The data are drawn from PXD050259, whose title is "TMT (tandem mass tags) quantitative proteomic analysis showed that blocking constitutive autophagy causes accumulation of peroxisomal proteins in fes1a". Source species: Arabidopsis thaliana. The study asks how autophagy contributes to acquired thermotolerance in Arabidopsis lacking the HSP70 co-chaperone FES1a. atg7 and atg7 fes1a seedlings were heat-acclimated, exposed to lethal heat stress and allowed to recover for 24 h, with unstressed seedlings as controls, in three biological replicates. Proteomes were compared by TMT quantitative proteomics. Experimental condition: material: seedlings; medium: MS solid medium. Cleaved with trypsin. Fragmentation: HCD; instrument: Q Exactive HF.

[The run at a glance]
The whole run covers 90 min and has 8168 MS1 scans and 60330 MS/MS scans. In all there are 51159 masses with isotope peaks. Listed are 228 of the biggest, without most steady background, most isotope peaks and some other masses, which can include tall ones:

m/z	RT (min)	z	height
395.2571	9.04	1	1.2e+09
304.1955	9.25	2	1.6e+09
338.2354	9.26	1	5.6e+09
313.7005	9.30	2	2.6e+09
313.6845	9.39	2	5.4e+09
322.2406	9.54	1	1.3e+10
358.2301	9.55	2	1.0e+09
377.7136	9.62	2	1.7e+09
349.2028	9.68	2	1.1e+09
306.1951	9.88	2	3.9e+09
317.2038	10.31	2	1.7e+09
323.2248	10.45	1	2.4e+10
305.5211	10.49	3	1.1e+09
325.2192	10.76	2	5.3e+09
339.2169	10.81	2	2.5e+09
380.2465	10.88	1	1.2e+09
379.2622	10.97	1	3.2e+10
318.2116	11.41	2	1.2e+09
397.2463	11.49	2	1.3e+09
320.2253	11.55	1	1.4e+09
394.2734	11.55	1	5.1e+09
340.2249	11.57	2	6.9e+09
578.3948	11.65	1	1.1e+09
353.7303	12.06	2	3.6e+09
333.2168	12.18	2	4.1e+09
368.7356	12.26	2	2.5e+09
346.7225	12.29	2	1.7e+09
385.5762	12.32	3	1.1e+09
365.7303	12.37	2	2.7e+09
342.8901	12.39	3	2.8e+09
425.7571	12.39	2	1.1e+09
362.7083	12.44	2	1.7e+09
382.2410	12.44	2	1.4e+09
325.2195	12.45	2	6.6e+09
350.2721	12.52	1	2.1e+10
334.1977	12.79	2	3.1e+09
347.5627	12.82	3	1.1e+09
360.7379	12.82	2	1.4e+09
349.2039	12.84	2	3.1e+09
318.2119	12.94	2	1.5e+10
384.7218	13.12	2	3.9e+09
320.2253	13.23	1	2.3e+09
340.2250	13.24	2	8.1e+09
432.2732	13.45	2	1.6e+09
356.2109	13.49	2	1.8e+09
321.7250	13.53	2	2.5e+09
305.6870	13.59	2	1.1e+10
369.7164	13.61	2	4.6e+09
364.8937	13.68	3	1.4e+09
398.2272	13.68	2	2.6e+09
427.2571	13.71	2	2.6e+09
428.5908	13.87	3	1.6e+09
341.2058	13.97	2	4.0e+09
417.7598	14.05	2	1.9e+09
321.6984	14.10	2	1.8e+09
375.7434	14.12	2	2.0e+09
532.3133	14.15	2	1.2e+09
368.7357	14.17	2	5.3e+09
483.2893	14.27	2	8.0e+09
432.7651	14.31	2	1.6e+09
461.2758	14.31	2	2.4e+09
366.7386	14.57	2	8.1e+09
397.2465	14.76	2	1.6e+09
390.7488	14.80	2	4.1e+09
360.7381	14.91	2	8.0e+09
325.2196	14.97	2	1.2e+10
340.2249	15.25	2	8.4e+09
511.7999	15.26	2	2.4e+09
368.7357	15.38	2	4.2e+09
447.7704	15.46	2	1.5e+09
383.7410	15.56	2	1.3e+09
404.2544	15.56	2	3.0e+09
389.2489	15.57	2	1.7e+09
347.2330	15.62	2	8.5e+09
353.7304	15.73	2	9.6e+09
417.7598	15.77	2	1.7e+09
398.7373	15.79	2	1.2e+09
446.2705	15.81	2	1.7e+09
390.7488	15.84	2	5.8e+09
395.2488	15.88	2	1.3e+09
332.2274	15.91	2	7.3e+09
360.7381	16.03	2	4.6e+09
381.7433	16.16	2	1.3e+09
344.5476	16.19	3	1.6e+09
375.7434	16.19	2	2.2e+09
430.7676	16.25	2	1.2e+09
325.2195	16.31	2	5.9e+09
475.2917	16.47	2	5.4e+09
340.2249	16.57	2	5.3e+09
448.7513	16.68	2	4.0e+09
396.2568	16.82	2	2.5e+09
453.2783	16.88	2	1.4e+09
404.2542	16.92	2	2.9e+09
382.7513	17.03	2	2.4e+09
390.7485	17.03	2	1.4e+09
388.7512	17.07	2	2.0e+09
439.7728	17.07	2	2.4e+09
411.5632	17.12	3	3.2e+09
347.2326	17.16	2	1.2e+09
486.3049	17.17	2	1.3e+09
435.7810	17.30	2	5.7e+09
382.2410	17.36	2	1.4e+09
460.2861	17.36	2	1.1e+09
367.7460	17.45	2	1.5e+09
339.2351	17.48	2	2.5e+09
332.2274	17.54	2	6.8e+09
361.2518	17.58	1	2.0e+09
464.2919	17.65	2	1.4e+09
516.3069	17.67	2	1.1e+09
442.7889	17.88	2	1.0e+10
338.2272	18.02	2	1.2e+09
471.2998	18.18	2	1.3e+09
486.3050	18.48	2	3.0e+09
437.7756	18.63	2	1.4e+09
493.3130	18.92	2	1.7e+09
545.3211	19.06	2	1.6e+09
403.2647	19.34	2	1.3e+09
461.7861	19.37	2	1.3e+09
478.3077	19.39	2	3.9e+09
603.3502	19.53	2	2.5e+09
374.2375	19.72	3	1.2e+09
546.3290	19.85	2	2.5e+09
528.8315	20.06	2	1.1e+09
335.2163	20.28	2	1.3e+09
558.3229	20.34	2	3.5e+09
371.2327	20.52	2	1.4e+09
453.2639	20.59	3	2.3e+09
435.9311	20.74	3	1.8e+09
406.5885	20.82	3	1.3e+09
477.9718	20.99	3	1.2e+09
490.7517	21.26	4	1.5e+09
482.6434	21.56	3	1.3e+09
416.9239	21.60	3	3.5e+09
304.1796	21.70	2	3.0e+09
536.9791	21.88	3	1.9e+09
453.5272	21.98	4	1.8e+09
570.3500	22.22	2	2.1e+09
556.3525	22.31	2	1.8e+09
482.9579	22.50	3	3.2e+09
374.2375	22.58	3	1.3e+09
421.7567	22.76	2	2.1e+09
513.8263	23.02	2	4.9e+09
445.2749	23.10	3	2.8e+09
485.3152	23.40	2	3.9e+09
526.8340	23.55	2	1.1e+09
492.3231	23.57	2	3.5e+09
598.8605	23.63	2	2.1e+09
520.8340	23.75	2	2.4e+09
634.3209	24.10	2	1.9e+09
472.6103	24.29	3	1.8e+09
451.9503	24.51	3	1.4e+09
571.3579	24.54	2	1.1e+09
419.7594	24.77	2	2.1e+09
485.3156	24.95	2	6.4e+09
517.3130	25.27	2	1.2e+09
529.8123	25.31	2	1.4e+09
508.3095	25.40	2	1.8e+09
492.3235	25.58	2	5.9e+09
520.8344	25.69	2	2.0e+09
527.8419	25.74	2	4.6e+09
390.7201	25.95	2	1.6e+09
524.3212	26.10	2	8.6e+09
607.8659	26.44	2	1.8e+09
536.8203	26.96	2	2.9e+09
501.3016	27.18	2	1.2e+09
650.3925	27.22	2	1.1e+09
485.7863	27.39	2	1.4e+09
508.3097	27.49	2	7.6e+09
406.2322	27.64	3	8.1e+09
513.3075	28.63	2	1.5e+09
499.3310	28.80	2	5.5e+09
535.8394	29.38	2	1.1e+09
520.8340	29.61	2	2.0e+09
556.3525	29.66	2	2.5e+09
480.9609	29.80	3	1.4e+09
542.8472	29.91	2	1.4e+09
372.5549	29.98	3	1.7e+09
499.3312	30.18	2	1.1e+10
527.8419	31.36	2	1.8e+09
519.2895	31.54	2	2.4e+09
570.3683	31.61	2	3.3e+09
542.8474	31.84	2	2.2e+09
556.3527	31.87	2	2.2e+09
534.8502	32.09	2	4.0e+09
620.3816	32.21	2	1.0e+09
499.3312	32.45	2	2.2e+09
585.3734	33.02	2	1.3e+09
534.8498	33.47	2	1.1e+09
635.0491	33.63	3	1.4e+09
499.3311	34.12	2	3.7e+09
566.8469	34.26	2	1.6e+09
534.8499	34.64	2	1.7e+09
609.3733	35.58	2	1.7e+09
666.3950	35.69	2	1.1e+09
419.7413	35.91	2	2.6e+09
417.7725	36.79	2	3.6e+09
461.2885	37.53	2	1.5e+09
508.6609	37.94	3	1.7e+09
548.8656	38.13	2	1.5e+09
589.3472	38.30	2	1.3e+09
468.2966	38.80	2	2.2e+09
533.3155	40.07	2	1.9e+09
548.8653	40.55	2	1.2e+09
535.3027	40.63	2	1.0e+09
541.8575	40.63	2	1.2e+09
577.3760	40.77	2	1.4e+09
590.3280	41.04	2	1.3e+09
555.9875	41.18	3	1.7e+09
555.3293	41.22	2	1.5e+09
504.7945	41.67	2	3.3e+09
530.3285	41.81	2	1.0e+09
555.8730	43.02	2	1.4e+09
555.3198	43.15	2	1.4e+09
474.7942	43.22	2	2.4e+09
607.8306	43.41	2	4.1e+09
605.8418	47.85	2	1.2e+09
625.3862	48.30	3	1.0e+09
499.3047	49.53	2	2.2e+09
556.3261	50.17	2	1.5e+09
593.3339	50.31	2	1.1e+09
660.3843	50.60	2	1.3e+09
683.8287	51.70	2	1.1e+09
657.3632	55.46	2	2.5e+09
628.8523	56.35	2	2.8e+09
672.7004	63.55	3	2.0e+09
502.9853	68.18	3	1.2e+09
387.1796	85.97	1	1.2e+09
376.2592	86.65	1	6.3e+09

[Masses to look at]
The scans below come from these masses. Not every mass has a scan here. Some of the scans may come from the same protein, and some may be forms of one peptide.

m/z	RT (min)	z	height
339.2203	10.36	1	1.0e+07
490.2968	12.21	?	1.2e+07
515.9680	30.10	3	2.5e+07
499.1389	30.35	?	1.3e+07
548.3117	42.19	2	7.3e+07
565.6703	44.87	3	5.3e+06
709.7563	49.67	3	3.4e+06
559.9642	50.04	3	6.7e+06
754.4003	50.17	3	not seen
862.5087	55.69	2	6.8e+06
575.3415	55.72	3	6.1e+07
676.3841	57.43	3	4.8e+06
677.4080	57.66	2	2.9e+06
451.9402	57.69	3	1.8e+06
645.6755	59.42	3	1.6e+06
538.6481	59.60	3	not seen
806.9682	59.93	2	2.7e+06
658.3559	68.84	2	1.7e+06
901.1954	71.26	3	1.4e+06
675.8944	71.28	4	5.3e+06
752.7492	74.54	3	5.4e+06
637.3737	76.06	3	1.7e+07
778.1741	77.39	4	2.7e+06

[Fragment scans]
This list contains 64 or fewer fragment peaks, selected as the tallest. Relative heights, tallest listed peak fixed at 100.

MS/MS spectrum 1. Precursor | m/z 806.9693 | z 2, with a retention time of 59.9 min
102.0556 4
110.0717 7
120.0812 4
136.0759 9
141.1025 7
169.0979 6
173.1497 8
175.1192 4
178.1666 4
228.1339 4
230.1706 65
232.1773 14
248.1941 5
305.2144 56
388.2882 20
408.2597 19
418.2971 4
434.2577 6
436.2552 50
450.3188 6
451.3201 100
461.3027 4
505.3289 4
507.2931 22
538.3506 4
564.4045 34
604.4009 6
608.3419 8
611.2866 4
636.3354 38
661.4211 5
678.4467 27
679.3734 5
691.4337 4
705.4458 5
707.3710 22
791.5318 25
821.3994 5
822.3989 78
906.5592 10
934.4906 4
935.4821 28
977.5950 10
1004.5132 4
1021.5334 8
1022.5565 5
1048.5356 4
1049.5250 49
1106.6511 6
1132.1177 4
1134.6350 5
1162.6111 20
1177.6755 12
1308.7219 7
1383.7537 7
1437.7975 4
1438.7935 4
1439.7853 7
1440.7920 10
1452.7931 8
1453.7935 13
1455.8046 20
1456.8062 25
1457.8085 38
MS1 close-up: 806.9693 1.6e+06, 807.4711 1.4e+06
Possible sequences:
* (tmtpro)-MAEADLNIK(tmtpro) (99%)
Peak identities: 102.0556 -> immonium E; 228.1339 -> internal LN; 305.2144 -> cleaved tag; 408.2597 -> a1+; 436.2552 -> b1+; 451.3201 -> y1+; 507.2931 -> b2+; 564.4045 -> y2+; 608.3419 -> a3+; 636.3354 -> b3+; 661.4211 -> y3-NH3+; 678.4467 -> y3+; 679.3734 -> a4+; 707.3710 -> b4+; 791.5318 -> y4+; 822.3989 -> b5+; 906.5592 -> y5+; 935.4821 -> b6+; 977.5950 -> y6+; 1021.5334 -> a7+; 1049.5250 -> b7+; 1162.6111 -> b8+; 1177.6755 -> y8+

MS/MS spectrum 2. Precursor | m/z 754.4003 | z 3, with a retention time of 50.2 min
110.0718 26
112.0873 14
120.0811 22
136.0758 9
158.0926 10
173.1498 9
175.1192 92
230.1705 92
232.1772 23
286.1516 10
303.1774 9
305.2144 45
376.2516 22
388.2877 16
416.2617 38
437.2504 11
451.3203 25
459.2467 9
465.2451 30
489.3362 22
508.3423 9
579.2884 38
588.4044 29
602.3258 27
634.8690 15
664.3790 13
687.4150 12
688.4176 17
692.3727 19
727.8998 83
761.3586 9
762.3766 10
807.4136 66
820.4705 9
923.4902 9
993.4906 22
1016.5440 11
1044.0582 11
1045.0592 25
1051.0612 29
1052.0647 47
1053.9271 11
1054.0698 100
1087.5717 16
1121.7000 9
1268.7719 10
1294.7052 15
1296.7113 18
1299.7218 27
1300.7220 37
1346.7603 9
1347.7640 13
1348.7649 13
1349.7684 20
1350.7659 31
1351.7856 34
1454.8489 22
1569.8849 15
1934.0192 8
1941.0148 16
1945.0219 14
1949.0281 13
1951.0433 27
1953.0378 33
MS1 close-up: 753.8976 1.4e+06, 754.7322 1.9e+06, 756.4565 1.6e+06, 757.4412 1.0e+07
Possible sequences:
* (tmtpro)-C(cam)NIDGEFSK(tmtpro)GELQR (99%)
Peak identities: 112.0873 -> immonium R-NH3; 120.0811 -> immonium F; 158.0926 -> y1-NH3+; 175.1192 -> y1+; 286.1516 -> y2-NH3+; 303.1774 -> y2+; 305.2144 -> cleaved tag; 416.2617 -> y3+; 437.2504 -> a1+; 465.2451 -> b1+; 579.2884 -> b2+; 602.3258 -> y5+; 634.8690 -> y8++; 664.3790 -> a3+; 692.3727 -> b3+; 727.8998 -> y10++; 1941.0148 -> b12-H2O+

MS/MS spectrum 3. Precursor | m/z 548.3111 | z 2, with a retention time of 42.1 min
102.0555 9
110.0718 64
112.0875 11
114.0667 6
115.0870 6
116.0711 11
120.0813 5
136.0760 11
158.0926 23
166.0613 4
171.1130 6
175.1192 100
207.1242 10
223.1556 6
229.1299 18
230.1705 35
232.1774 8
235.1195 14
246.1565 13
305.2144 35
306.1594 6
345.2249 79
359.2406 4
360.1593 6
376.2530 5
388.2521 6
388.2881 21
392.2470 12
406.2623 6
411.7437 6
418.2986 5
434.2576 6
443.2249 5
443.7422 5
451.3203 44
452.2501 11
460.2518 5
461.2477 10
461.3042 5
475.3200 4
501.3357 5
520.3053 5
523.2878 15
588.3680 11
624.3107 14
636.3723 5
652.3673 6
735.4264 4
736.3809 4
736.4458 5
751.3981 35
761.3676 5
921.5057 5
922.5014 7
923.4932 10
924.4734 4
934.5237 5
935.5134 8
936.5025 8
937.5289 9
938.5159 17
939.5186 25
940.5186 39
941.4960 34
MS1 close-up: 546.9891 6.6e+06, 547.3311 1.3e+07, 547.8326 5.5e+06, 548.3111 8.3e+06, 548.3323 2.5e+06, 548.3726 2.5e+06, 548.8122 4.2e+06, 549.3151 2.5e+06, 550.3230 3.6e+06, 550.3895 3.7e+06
Possible sequences:
* (tmtpro)-SMIDVAR (95%)
Peak identities: 112.0875 -> immonium R-NH3; 158.0926 -> y1-NH3+; 175.1192 -> y1+; 229.1299 -> y2-NH3+; 246.1565 -> y2+; 305.2144 -> cleaved tag; 345.2249 -> y3+; 360.1593 -> internal MID; 392.2470 -> b1+; 443.2249 -> y4-NH3+; 460.2518 -> y4+; 523.2878 -> b2+; 636.3723 -> b3+; 751.3981 -> b4+; 921.5057 -> b6+
Likely also present: (tmtpro)-M(ox)LSPHILGEEHYNTAR [z=4] - 461.2477 -> y4+; 624.3107 -> y5+; 652.3673 -> b3+; 761.3676 -> y6+

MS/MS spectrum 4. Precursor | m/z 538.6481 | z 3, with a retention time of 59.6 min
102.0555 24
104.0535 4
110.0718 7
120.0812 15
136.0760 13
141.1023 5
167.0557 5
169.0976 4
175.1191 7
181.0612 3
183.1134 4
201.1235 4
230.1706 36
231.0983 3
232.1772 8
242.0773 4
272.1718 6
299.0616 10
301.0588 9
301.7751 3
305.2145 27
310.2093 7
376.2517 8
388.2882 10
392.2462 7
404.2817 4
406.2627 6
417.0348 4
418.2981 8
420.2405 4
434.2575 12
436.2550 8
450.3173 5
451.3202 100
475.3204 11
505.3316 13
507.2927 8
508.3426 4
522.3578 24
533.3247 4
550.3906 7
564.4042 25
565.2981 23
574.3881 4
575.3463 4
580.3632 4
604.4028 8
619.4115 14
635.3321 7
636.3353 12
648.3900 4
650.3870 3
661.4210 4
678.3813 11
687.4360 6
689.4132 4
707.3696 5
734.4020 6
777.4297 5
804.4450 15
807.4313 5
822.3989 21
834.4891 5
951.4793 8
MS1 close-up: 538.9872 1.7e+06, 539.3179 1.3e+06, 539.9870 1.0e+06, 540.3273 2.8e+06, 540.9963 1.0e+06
Possible sequences:
* (tmtpro)-MAEADLNIK(tmtpro) isolated at M+1 (99%)
Peak identities: 102.0555 -> immonium E; 104.0535 -> immonium M; 305.2145 -> cleaved tag; 436.2550 -> b1+; 451.3202 -> y1+; 507.2927 -> b2+; 564.4042 -> y2+; 636.3353 -> b3+; 661.4210 -> y3-NH3+; 707.3696 -> b4+; 822.3989 -> b5+

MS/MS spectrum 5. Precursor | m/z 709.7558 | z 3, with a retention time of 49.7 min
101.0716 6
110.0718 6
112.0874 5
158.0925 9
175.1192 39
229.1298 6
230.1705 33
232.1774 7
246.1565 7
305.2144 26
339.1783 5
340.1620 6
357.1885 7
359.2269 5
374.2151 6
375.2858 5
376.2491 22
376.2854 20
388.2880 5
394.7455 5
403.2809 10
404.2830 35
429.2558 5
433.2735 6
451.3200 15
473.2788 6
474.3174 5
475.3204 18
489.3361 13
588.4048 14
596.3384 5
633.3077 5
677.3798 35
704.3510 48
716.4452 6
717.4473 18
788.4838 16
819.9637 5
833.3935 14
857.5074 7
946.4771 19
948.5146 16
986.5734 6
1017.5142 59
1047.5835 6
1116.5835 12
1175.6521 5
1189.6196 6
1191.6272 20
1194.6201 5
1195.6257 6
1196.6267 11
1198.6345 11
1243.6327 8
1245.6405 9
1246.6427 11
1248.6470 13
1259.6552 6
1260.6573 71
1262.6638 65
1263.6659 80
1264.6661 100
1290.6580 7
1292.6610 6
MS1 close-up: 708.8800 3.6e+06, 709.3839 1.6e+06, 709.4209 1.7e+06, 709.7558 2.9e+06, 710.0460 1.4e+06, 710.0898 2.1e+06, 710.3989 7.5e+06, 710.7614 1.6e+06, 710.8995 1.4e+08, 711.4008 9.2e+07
Possible sequences:
* (tmtpro)-AIPDGDK(tmtpro)ELEK(tmtpro) (90%)
Peak identities: 305.2144 -> cleaved tag; 376.2491 -> b1+; 451.3200 -> y1+; 489.3361 -> b2+; 819.9637 -> y9++

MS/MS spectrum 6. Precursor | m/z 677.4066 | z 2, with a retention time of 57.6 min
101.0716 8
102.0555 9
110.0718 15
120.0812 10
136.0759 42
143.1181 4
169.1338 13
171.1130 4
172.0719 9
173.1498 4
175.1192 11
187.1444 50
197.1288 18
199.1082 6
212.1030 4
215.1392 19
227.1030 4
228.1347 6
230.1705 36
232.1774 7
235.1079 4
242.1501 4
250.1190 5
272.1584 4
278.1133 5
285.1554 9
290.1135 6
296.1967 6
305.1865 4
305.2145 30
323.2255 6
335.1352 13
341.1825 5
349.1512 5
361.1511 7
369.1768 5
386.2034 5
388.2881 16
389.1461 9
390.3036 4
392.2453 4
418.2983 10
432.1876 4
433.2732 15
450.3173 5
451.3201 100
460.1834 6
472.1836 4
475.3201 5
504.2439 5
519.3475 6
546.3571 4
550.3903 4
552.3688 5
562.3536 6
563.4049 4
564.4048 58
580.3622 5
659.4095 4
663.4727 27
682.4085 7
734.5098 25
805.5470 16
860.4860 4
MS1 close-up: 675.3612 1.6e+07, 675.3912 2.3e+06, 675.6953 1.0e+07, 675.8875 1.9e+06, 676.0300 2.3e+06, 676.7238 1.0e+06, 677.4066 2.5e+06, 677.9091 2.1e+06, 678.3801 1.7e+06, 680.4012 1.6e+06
Possible sequences:
* TIGNYAAVLK(tmtpro) (99%)
Peak identities: 136.0759 -> immonium Y; 143.1181 -> internal IG-CO; 171.1130 -> internal IG; 172.0719 -> internal GN; 187.1444 -> a2+; 197.1288 -> b2-H2O+; 215.1392 -> b2+; 235.1079 -> internal YA; 242.1501 -> internal AAV; 250.1190 -> internal NY-CO; 272.1584 -> b3+; 278.1133 -> internal NY; 285.1554 -> internal IGN; 305.2145 -> cleaved tag; 335.1352 -> internal GNY; 349.1512 -> internal NYA; 369.1768 -> b4-NH3+; 386.2034 -> b4+; 451.3201 -> y1+; 564.4048 -> y2+; 663.4727 -> y3+; 734.5098 -> y4+; 805.5470 -> y5+

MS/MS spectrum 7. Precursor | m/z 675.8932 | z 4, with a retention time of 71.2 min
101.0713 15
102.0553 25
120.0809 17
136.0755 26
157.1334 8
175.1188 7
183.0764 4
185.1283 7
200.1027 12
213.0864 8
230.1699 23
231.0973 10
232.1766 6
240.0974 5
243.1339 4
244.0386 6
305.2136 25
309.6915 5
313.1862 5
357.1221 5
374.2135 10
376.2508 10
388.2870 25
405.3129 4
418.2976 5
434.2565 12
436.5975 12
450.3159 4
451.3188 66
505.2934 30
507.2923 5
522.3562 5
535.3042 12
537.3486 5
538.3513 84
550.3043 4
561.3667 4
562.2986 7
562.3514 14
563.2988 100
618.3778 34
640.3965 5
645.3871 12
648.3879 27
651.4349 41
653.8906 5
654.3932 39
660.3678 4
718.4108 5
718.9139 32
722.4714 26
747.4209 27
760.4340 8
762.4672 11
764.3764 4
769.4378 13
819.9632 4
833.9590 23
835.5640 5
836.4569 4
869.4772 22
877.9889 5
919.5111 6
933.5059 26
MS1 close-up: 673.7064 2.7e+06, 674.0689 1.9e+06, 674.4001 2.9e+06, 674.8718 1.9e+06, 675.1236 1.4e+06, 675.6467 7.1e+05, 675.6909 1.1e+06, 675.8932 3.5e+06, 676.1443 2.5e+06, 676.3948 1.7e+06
Possible sequences:
* (tmtpro)-AELEQK(tmtpro)ETEAQLALSK(tmtpro) (99%)
Peak identities: 101.0713 -> immonium Q; 102.0553 -> immonium E; 157.1334 -> internal LA-CO; 185.1283 -> internal LA; 200.1027 -> internal AQ; 213.0864 -> internal ET-H2O; 231.0973 -> internal ET; 243.1339 -> internal EL; 305.2136 -> cleaved tag; 313.1862 -> internal AQL; 376.2508 -> b1+; 451.3188 -> y1+; 505.2934 -> b2+; 538.3513 -> y2+; 561.3667 -> internal QK(tmtpro); 562.3514 -> internal K(tmtpro)E; 618.3778 -> b3+; 645.3871 -> b6-H2O++; 651.4349 -> y3+; 654.3932 -> b6++; 718.9139 -> b7++; 722.4714 -> y4+; 747.4209 -> b4+; 760.4340 -> b8-H2O++; 769.4378 -> b8++; 833.9590 -> b9++; 869.4772 -> b10++; 933.5059 -> b11++

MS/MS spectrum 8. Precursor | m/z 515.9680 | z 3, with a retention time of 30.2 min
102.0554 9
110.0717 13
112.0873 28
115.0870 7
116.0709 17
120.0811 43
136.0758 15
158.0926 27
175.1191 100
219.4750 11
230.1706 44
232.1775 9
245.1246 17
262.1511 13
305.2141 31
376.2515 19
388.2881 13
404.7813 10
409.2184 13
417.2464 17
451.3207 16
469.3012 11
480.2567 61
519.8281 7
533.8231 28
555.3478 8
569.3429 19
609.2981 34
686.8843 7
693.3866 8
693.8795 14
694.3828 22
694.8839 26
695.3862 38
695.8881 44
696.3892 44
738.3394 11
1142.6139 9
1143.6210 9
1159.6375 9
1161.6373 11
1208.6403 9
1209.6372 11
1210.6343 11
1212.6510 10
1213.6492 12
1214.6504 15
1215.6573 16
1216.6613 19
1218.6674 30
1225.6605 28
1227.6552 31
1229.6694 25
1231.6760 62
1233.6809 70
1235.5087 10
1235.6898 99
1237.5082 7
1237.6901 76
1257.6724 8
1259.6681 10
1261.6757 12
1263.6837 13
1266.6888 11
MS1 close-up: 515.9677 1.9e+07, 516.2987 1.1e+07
Possible sequences:
* (tmtpro)-AK(tmtpro)EEAFSR (99%)
Peak identities: 102.0554 -> immonium E; 112.0873 -> immonium R-NH3; 120.0811 -> immonium F; 158.0926 -> y1-NH3+; 175.1191 -> y1+; 245.1246 -> y2-NH3+; 262.1511 -> y2+; 305.2141 -> cleaved tag; 376.2515 -> b1+; 404.7813 -> b2++; 409.2184 -> y3+; 469.3012 -> b3++; 480.2567 -> y4+; 533.8231 -> b4++; 569.3429 -> b5++; 609.2981 -> y5+; 738.3394 -> y6+

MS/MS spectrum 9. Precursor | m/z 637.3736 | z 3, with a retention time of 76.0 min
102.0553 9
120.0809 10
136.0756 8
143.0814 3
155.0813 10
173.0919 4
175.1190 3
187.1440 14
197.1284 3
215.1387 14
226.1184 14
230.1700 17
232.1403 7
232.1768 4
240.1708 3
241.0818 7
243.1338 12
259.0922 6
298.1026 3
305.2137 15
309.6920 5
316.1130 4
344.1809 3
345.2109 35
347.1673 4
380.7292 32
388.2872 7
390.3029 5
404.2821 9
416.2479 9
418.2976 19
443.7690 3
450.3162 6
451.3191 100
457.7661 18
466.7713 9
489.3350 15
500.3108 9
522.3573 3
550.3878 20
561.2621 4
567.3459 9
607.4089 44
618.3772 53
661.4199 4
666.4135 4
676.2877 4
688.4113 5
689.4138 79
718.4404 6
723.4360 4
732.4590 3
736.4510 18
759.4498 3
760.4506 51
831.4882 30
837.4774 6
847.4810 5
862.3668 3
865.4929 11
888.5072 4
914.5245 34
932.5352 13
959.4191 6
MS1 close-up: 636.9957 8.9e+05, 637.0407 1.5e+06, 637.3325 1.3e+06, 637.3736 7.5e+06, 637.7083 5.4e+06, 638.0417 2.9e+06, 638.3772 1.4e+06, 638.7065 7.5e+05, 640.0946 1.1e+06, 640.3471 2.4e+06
Possible sequences:
* (tmtpro)-LAEAAATLEEGVK(tmtpro) (99%)
Peak identities: 102.0553 -> immonium E; 143.0814 -> internal AA; 155.0813 -> internal AT-H2O; 173.0919 -> internal AT; 187.1440 -> internal TL-CO; 197.1284 -> internal TL-H2O; 215.1387 -> internal TL; 241.0818 -> internal EE-H2O; 243.1338 -> internal LE; 259.0922 -> internal EE; 298.1026 -> internal EEG-H2O; 305.2137 -> cleaved tag; 316.1130 -> internal EEG; 344.1809 -> internal TLE; 390.3029 -> a1+; 418.2976 -> b1+; 451.3191 -> y1+; 489.3350 -> b2+; 550.3878 -> y2+; 607.4089 -> y3+; 618.3772 -> b3+; 661.4199 -> a4+; 689.4138 -> b4+; 718.4404 -> y4-H2O+; 732.4590 -> a5+; 736.4510 -> y4+; 760.4506 -> b5+; 831.4882 -> b6+; 847.4810 -> y5-H2O+; 865.4929 -> y5+; 914.5245 -> b7-H2O+; 932.5352 -> b7+

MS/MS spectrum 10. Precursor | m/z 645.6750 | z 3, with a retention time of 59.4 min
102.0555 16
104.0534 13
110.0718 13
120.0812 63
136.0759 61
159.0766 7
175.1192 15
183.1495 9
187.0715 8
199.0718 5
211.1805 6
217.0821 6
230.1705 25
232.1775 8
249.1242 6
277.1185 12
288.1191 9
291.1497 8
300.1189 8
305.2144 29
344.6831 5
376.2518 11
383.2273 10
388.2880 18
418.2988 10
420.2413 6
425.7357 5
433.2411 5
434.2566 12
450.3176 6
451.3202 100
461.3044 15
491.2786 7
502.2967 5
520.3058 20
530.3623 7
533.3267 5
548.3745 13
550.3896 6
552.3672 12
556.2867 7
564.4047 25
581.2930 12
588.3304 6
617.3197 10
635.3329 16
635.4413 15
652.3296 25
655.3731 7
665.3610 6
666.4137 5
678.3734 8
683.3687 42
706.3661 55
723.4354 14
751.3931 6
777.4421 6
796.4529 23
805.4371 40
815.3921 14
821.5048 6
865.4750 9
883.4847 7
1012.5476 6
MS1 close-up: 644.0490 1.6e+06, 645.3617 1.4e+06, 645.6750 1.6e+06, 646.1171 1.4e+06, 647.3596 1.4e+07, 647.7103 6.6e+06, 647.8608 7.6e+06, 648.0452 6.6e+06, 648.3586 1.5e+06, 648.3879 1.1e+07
Possible sequences:
* (tmtpro)-ADGSAVFEMGNTK(tmtpro) (99%)
Peak identities: 102.0555 -> immonium E; 104.0534 -> immonium M; 120.0812 -> immonium F; 305.2144 -> cleaved tag; 376.2518 -> b1+; 451.3202 -> y1+; 491.2786 -> b2+; 520.3058 -> a3+; 552.3672 -> y2+; 617.3197 -> b4-H2O+; 635.3329 -> b4+; 666.4137 -> y3+; 678.3734 -> a5+; 706.3661 -> b5+; 723.4354 -> y4+; 777.4421 -> a6+; 805.4371 -> b6+
Likely also present: (tmtpro)-AGSYLSETGEAIK(tmtpro) [z=3] - 564.4047 -> y2+; 635.4413 -> y3+; 683.3687 -> b4+; 796.4529 -> b5+; 821.5048 -> y5+; 883.4847 -> b6+

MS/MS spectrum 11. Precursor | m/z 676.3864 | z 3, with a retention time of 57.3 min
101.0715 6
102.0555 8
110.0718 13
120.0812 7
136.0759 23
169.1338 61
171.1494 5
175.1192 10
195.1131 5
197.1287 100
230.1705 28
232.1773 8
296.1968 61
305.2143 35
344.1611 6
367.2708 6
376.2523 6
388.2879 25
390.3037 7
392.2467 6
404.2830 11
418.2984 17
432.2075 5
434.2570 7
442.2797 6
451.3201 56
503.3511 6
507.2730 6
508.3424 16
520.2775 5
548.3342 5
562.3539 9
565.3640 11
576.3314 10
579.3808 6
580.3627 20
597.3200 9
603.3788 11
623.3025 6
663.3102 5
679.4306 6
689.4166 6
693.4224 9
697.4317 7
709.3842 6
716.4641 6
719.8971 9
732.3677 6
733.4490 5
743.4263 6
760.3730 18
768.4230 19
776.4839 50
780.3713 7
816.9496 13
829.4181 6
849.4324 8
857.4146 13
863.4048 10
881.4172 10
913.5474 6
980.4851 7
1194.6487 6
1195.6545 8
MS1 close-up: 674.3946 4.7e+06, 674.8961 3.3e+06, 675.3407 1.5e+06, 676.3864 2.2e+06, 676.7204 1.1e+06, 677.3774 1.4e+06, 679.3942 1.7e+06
Possible sequences:
* (tmtpro)-SN(deam)GTDTVLQLNQK(tmtpro) (80%)
* anything else (20%)
Peak identities: 101.0715 -> immonium Q; 305.2143 -> cleaved tag; 392.2467 -> b1+; 451.3201 -> y1+; 507.2730 -> b2+; 562.3539 -> y2-NH3+; 579.3808 -> y2+; 693.4224 -> y3+; 780.3713 -> b5+; 863.4048 -> b6-H2O+; 881.4172 -> b6+; 980.4851 -> b7+

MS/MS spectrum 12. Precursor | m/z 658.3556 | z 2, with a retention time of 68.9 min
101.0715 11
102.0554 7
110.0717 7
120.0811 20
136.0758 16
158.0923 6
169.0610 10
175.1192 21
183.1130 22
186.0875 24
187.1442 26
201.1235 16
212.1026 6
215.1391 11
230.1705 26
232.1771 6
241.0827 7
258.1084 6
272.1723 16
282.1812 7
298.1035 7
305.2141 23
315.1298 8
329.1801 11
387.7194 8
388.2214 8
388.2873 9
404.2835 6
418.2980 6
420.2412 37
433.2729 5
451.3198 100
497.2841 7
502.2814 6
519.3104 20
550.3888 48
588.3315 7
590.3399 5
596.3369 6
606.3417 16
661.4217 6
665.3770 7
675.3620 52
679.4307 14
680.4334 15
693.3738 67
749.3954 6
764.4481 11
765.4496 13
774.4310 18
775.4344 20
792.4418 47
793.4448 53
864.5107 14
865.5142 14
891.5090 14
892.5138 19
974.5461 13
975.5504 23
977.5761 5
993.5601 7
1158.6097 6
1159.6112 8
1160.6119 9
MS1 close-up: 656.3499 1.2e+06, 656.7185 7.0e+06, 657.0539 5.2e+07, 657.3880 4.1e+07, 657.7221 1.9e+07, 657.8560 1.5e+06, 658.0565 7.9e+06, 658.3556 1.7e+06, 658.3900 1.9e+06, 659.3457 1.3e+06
Possible sequences: unknown

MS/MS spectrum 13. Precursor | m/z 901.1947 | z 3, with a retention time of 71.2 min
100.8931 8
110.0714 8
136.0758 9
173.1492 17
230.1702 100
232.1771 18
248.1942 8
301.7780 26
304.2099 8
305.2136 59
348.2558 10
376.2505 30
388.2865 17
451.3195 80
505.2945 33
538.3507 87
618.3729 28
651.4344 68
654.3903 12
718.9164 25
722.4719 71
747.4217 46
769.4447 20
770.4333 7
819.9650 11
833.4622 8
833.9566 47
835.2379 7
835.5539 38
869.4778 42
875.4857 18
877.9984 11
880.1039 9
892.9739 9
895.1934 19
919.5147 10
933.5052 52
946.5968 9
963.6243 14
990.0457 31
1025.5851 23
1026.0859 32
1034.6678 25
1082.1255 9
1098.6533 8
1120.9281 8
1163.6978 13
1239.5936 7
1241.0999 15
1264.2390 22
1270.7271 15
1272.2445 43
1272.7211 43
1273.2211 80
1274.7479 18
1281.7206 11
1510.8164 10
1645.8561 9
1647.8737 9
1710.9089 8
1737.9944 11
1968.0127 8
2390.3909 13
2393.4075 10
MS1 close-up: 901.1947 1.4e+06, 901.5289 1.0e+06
Possible sequences:
* (tmtpro)-AELEQK(tmtpro)ETEAQLALSK(tmtpro) isolated at M+1 (99%)
Peak identities: 305.2136 -> cleaved tag; 348.2558 -> a1+; 376.2505 -> b1+; 451.3195 -> y1+; 505.2945 -> b2+; 538.3507 -> y2+; 618.3729 -> b3+; 651.4344 -> y3+; 654.3903 -> b6++; 718.9164 -> b7++; 722.4719 -> y4+; 747.4217 -> b4+; 769.4447 -> b8++; 833.9566 -> b9++; 835.5539 -> y5+; 869.4778 -> b10++; 875.4857 -> b5+; 895.1934 -> prec-NH3+++; 933.5052 -> b11++; 946.5968 -> y6-NH3+; 963.6243 -> y6+; 990.0457 -> b12++; 1025.5851 -> b13++; 1026.0859 -> b13++ isotope; 1034.6678 -> y7+; 1082.1255 -> b14++; 1098.6533 -> y14++; 1163.6978 -> y8+

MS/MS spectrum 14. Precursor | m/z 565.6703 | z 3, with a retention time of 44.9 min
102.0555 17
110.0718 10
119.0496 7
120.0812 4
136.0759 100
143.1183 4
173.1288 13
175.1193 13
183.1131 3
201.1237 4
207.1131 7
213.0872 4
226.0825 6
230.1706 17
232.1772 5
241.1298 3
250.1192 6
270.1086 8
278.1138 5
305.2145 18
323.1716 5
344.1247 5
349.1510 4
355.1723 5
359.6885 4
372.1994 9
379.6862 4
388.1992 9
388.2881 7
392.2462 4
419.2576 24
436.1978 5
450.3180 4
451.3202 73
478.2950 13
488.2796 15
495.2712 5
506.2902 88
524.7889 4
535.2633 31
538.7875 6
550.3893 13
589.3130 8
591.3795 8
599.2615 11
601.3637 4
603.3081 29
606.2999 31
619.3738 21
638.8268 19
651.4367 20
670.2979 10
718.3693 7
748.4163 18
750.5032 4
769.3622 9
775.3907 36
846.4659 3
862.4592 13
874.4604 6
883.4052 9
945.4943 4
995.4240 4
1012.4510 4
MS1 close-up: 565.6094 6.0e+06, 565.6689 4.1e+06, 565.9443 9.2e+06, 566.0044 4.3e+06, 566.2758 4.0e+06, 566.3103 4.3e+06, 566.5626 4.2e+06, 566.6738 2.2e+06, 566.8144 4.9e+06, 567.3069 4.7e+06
Possible sequences:
* (tmtpro)-SNPDGVAVTVK(tmtpro) (99%)
Peak identities: 270.1086 -> internal PDG; 305.2145 -> cleaved tag; 392.2462 -> b1+; 451.3202 -> y1+; 478.2950 -> a2+; 488.2796 -> b2-H2O+; 506.2902 -> b2+; 550.3893 -> y2+; 651.4367 -> y3+; 718.3693 -> b4+; 750.5032 -> y4+; 775.3907 -> b5+; 846.4659 -> a6+; 874.4604 -> b6+; 945.4943 -> b7+
Likely also present: (tmtpro)-NSLENYAYNM(ox)R [z=3] - 175.1193 -> y1+; 436.1978 -> y3+; 599.2615 -> y4+; 619.3738 -> b3+; 670.2979 -> y5+; 748.4163 -> b4+; 862.4592 -> b5+

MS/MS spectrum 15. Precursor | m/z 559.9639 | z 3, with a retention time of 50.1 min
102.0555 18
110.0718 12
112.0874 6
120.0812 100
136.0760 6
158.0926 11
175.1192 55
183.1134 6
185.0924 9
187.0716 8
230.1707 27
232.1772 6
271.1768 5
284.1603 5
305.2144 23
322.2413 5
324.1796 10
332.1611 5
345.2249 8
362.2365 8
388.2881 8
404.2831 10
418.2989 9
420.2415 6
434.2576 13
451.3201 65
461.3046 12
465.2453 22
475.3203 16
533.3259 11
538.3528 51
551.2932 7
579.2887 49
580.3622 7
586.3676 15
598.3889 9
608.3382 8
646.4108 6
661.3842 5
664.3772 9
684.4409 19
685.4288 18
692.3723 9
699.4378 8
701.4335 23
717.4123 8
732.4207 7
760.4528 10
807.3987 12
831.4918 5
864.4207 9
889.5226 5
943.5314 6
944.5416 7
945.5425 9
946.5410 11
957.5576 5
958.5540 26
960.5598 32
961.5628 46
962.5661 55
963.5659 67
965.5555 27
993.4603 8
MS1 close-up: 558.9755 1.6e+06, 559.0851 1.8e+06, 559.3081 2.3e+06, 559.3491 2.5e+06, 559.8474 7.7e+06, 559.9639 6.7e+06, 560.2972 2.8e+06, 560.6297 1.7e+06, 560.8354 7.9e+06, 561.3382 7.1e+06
Compared with scan 2, the neutral mass is about 583.31 Da lighter. Recurring here: that scan's b1+, b2+ and b3+.
Possible sequences:
* (tmtpro)-C(cam)NIDGEFSK(tmtpro) (99%)
Peak identities: 102.0555 -> immonium E; 120.0812 -> immonium F; 305.2144 -> cleaved tag; 451.3201 -> y1+; 465.2453 -> b1+; 538.3528 -> y2+; 551.2932 -> a2+; 579.2887 -> b2+; 664.3772 -> a3+; 692.3723 -> b3+; 807.3987 -> b4+; 864.4207 -> b5+; 993.4603 -> b6+

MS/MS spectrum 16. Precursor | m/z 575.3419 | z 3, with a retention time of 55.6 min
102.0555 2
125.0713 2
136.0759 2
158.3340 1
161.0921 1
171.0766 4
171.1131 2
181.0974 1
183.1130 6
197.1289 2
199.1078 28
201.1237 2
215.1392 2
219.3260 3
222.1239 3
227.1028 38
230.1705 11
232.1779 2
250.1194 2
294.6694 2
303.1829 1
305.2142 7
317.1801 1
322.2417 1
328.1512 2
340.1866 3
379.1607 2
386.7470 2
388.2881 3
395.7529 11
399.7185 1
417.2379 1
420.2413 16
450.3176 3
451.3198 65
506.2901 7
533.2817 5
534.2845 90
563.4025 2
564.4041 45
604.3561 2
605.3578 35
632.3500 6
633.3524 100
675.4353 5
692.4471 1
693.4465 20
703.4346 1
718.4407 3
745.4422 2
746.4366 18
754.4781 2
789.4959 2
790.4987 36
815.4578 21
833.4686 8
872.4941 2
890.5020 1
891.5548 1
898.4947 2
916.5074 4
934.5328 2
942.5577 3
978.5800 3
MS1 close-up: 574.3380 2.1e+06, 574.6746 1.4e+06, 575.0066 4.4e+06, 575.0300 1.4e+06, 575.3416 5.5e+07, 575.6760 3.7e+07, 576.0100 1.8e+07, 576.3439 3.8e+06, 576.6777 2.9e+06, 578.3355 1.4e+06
Possible sequences:
* (tmtpro)-DNVISTPEIK(tmtpro) (99%)
Peak identities: 102.0555 -> immonium E; 171.1131 -> internal TP-CO; 181.0974 -> internal TP-H2O; 183.1130 -> internal IS-H2O; 199.1078 -> internal TP; 201.1237 -> internal IS; 227.1028 -> internal PE; 305.2142 -> cleaved tag; 328.1512 -> internal TPE; 340.1866 -> internal PEI; 386.7470 -> y4-H2O++; 395.7529 -> y4++; 420.2413 -> b1+; 451.3198 -> y1+; 506.2901 -> a2+; 534.2845 -> b2+; 564.4041 -> y2+; 605.3578 -> a3+; 633.3524 -> b3+; 675.4353 -> y3-H2O+; 693.4465 -> y3+; 718.4407 -> a4+; 746.4366 -> b4+; 790.4987 -> y4+; 815.4578 -> b5-H2O+; 833.4686 -> b5+; 891.5548 -> y5+; 916.5074 -> b6-H2O+; 978.5800 -> y6+

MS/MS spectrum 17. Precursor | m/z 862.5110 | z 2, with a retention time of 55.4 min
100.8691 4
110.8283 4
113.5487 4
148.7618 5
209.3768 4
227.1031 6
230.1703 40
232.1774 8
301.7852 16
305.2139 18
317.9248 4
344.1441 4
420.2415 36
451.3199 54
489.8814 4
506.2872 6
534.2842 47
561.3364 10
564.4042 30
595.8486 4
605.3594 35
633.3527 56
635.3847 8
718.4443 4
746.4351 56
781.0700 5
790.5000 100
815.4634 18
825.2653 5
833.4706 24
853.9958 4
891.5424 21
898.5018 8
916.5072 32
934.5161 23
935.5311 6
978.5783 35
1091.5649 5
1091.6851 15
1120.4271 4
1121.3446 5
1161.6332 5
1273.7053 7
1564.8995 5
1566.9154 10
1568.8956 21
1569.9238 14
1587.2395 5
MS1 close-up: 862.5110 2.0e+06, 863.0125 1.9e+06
Same neutral mass as scan 16, in a different charge state and at about the same time. Recurring here: that scan's b3+, b4+, b5+, y1+, y2+, y4+, y5+ and y6+.
Possible sequences:
* (tmtpro)-DNVISTPEIK(tmtpro) (99%)
Peak identities: 227.1031 -> internal PE; 305.2139 -> cleaved tag; 420.2415 -> b1+; 451.3199 -> y1+; 506.2872 -> a2+; 534.2842 -> b2+; 564.4042 -> y2+; 605.3594 -> a3+; 633.3527 -> b3+; 718.4443 -> a4+; 746.4351 -> b4+; 790.5000 -> y4+; 815.4634 -> b5-H2O+; 833.4706 -> b5+; 853.9958 -> prec-NH3++; 891.5424 -> y5+; 916.5072 -> b6-H2O+; 934.5161 -> b6+; 978.5783 -> y6+; 1273.7053 -> b9+

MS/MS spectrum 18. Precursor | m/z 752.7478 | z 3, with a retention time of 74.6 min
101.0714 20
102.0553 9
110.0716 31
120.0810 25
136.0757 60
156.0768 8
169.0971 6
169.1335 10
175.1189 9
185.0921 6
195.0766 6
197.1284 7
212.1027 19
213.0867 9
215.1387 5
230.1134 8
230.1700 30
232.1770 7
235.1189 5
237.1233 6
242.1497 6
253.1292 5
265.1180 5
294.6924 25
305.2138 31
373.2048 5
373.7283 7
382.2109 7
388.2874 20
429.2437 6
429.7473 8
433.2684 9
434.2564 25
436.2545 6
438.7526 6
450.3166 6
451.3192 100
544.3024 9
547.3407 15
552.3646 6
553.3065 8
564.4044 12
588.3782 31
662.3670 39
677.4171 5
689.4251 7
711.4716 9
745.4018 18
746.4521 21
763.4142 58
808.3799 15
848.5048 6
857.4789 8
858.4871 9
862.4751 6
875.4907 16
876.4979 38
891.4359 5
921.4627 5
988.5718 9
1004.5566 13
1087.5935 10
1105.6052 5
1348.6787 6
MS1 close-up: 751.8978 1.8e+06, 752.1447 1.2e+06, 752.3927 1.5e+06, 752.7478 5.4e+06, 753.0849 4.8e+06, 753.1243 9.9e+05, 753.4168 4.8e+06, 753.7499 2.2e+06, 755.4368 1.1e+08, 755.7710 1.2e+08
Possible sequences:
* (tmtpro)-EIDTLQTYLEGTHK(tmtpro) (99%)
Peak identities: 101.0714 -> immonium Q; 102.0553 -> immonium E; 110.0716 -> immonium H; 136.0757 -> immonium Y; 197.1284 -> internal TL-H2O; 212.1027 -> internal QT-H2O; 215.1387 -> internal TL; 230.1134 -> internal QT; 237.1233 -> internal TY-CO; 242.1497 -> internal LQ; 265.1180 -> internal TY; 294.6924 -> y2++; 305.2138 -> cleaved tag; 373.7283 -> y4++; 429.2437 -> y5-H2O++; 434.2564 -> b1+; 451.3192 -> y1+; 547.3407 -> b2+; 588.3782 -> y2+; 662.3670 -> b3+; 689.4251 -> y3+; 745.4018 -> b4-H2O+; 746.4521 -> y4+; 763.4142 -> b4+; 848.5048 -> a5+; 857.4789 -> y5-H2O+; 858.4871 -> b5-H2O+; 875.4907 -> y5+; 876.4979 -> b5+; 988.5718 -> y6+; 1004.5566 -> b6+; 1087.5935 -> b7-H2O+; 1105.6052 -> b7+

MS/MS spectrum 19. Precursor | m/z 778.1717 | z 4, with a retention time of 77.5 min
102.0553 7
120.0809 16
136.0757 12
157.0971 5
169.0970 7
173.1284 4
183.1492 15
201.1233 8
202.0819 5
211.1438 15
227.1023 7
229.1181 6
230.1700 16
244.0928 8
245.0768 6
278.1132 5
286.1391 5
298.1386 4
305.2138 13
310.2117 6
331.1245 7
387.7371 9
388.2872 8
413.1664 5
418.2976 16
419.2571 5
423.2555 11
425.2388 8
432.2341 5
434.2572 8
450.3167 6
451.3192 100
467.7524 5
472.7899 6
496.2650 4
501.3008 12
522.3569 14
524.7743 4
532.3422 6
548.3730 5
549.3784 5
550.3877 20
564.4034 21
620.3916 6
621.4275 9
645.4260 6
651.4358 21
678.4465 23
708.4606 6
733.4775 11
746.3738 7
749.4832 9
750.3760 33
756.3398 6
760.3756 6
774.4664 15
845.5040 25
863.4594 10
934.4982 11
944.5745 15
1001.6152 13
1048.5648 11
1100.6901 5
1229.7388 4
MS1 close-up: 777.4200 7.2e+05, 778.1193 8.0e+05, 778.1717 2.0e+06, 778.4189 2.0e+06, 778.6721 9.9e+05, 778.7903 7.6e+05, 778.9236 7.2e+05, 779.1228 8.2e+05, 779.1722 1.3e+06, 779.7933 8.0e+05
Possible sequences:
* (tmtpro)-IC(cam)GDIAGGLSNEVPIVDESDLSLK(tmtpro) (90%)
Peak identities: 102.0553 -> immonium E; 286.1391 -> internal GDI; 305.2138 -> cleaved tag; 310.2117 -> internal VPI; 331.1245 -> internal SNE; 418.2976 -> b1+; 425.2388 -> internal PIVD; 451.3192 -> y1+; 564.4034 -> y2+; 651.4358 -> y3+; 750.3760 -> b4+; 863.4594 -> b5+; 934.4982 -> b6+

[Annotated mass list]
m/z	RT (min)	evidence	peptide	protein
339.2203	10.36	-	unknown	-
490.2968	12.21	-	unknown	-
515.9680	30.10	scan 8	(tmtpro)-AK(tmtpro)EEAFSR	MAP65-1 (or a close relative)
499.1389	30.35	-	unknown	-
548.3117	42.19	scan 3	(tmtpro)-SMIDVAR	BCAT3
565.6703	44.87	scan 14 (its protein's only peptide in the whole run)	(tmtpro)-SNPDGVAVTVK(tmtpro)	CENP-V/GFA domain-containing protein (A0A654G1T2) (rests on one peptide)
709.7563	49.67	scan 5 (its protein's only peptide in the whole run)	(tmtpro)-AIPDGDK(tmtpro)ELEK(tmtpro)	ELP4 (rests on one peptide)
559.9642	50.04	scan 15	(tmtpro)-C(cam)NIDGEFSK(tmtpro)	BCAT3
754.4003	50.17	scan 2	(tmtpro)-C(cam)NIDGEFSK(tmtpro)GELQR	BCAT3
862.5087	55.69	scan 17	(tmtpro)-DNVISTPEIK(tmtpro)	BCAT3 (or a close relative)
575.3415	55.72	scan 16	(tmtpro)-DNVISTPEIK(tmtpro)	BCAT3 (or a close relative)
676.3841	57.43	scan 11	(tmtpro)-SN(deam)GTDTVLQLNQK(tmtpro) (uncertain)	MIC60, if the peptide is right
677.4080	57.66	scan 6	TIGNYAAVLK(tmtpro)	BCAT3 (or a close relative)
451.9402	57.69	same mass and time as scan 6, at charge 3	TIGNYAAVLK(tmtpro)	BCAT3 (or a close relative)
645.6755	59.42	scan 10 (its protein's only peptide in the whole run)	(tmtpro)-ADGSAVFEMGNTK(tmtpro)	RRP41 (rests on one peptide)
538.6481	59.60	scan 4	(tmtpro)-MAEADLNIK(tmtpro) isolated at M+1	MIC60
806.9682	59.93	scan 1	(tmtpro)-MAEADLNIK(tmtpro)	MIC60
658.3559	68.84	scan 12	unknown	-
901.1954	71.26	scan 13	(tmtpro)-AELEQK(tmtpro)ETEAQLALSK(tmtpro) isolated at M+1	MIC60
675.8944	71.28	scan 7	(tmtpro)-AELEQK(tmtpro)ETEAQLALSK(tmtpro)	MIC60
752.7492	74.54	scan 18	(tmtpro)-EIDTLQTYLEGTHK(tmtpro)	MIC60
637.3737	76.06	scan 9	(tmtpro)-LAEAAATLEEGVK(tmtpro)	MIC60
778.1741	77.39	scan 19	(tmtpro)-IC(cam)GDIAGGLSNEVPIVDESDLSLK(tmtpro)	MAP65-1

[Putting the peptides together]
- Scans 1, 4, 7, 9, 13 and 18: 4 peptides of MICOS complex subunit MIC60, mitochondrial (MIC60, Q9ASV5). These scans cover residues 408-423, 447-455, 497-510 and 600-612 of its 650 residues. Scan 11 may belong here too.
- Scans 2, 3, 6, 15, 16 and 17: 5 peptides of Branched-chain-amino-acid aminotransferase 3, chloroplastic (BCAT3, Q9M401). These scans cover residues 99-112, 260-269, 306-315 and 326-332 of its 413 residues. 2 of the peptides could also come from a close relative.
- Scans 8 and 19: 2 peptides of 65-kDa microtubule-associated protein 1 (MAP65-1, Q9FLP0). These scans cover residues 135-158 and 370-377 of its 587 residues. 1 of the peptides could also come from a close relative.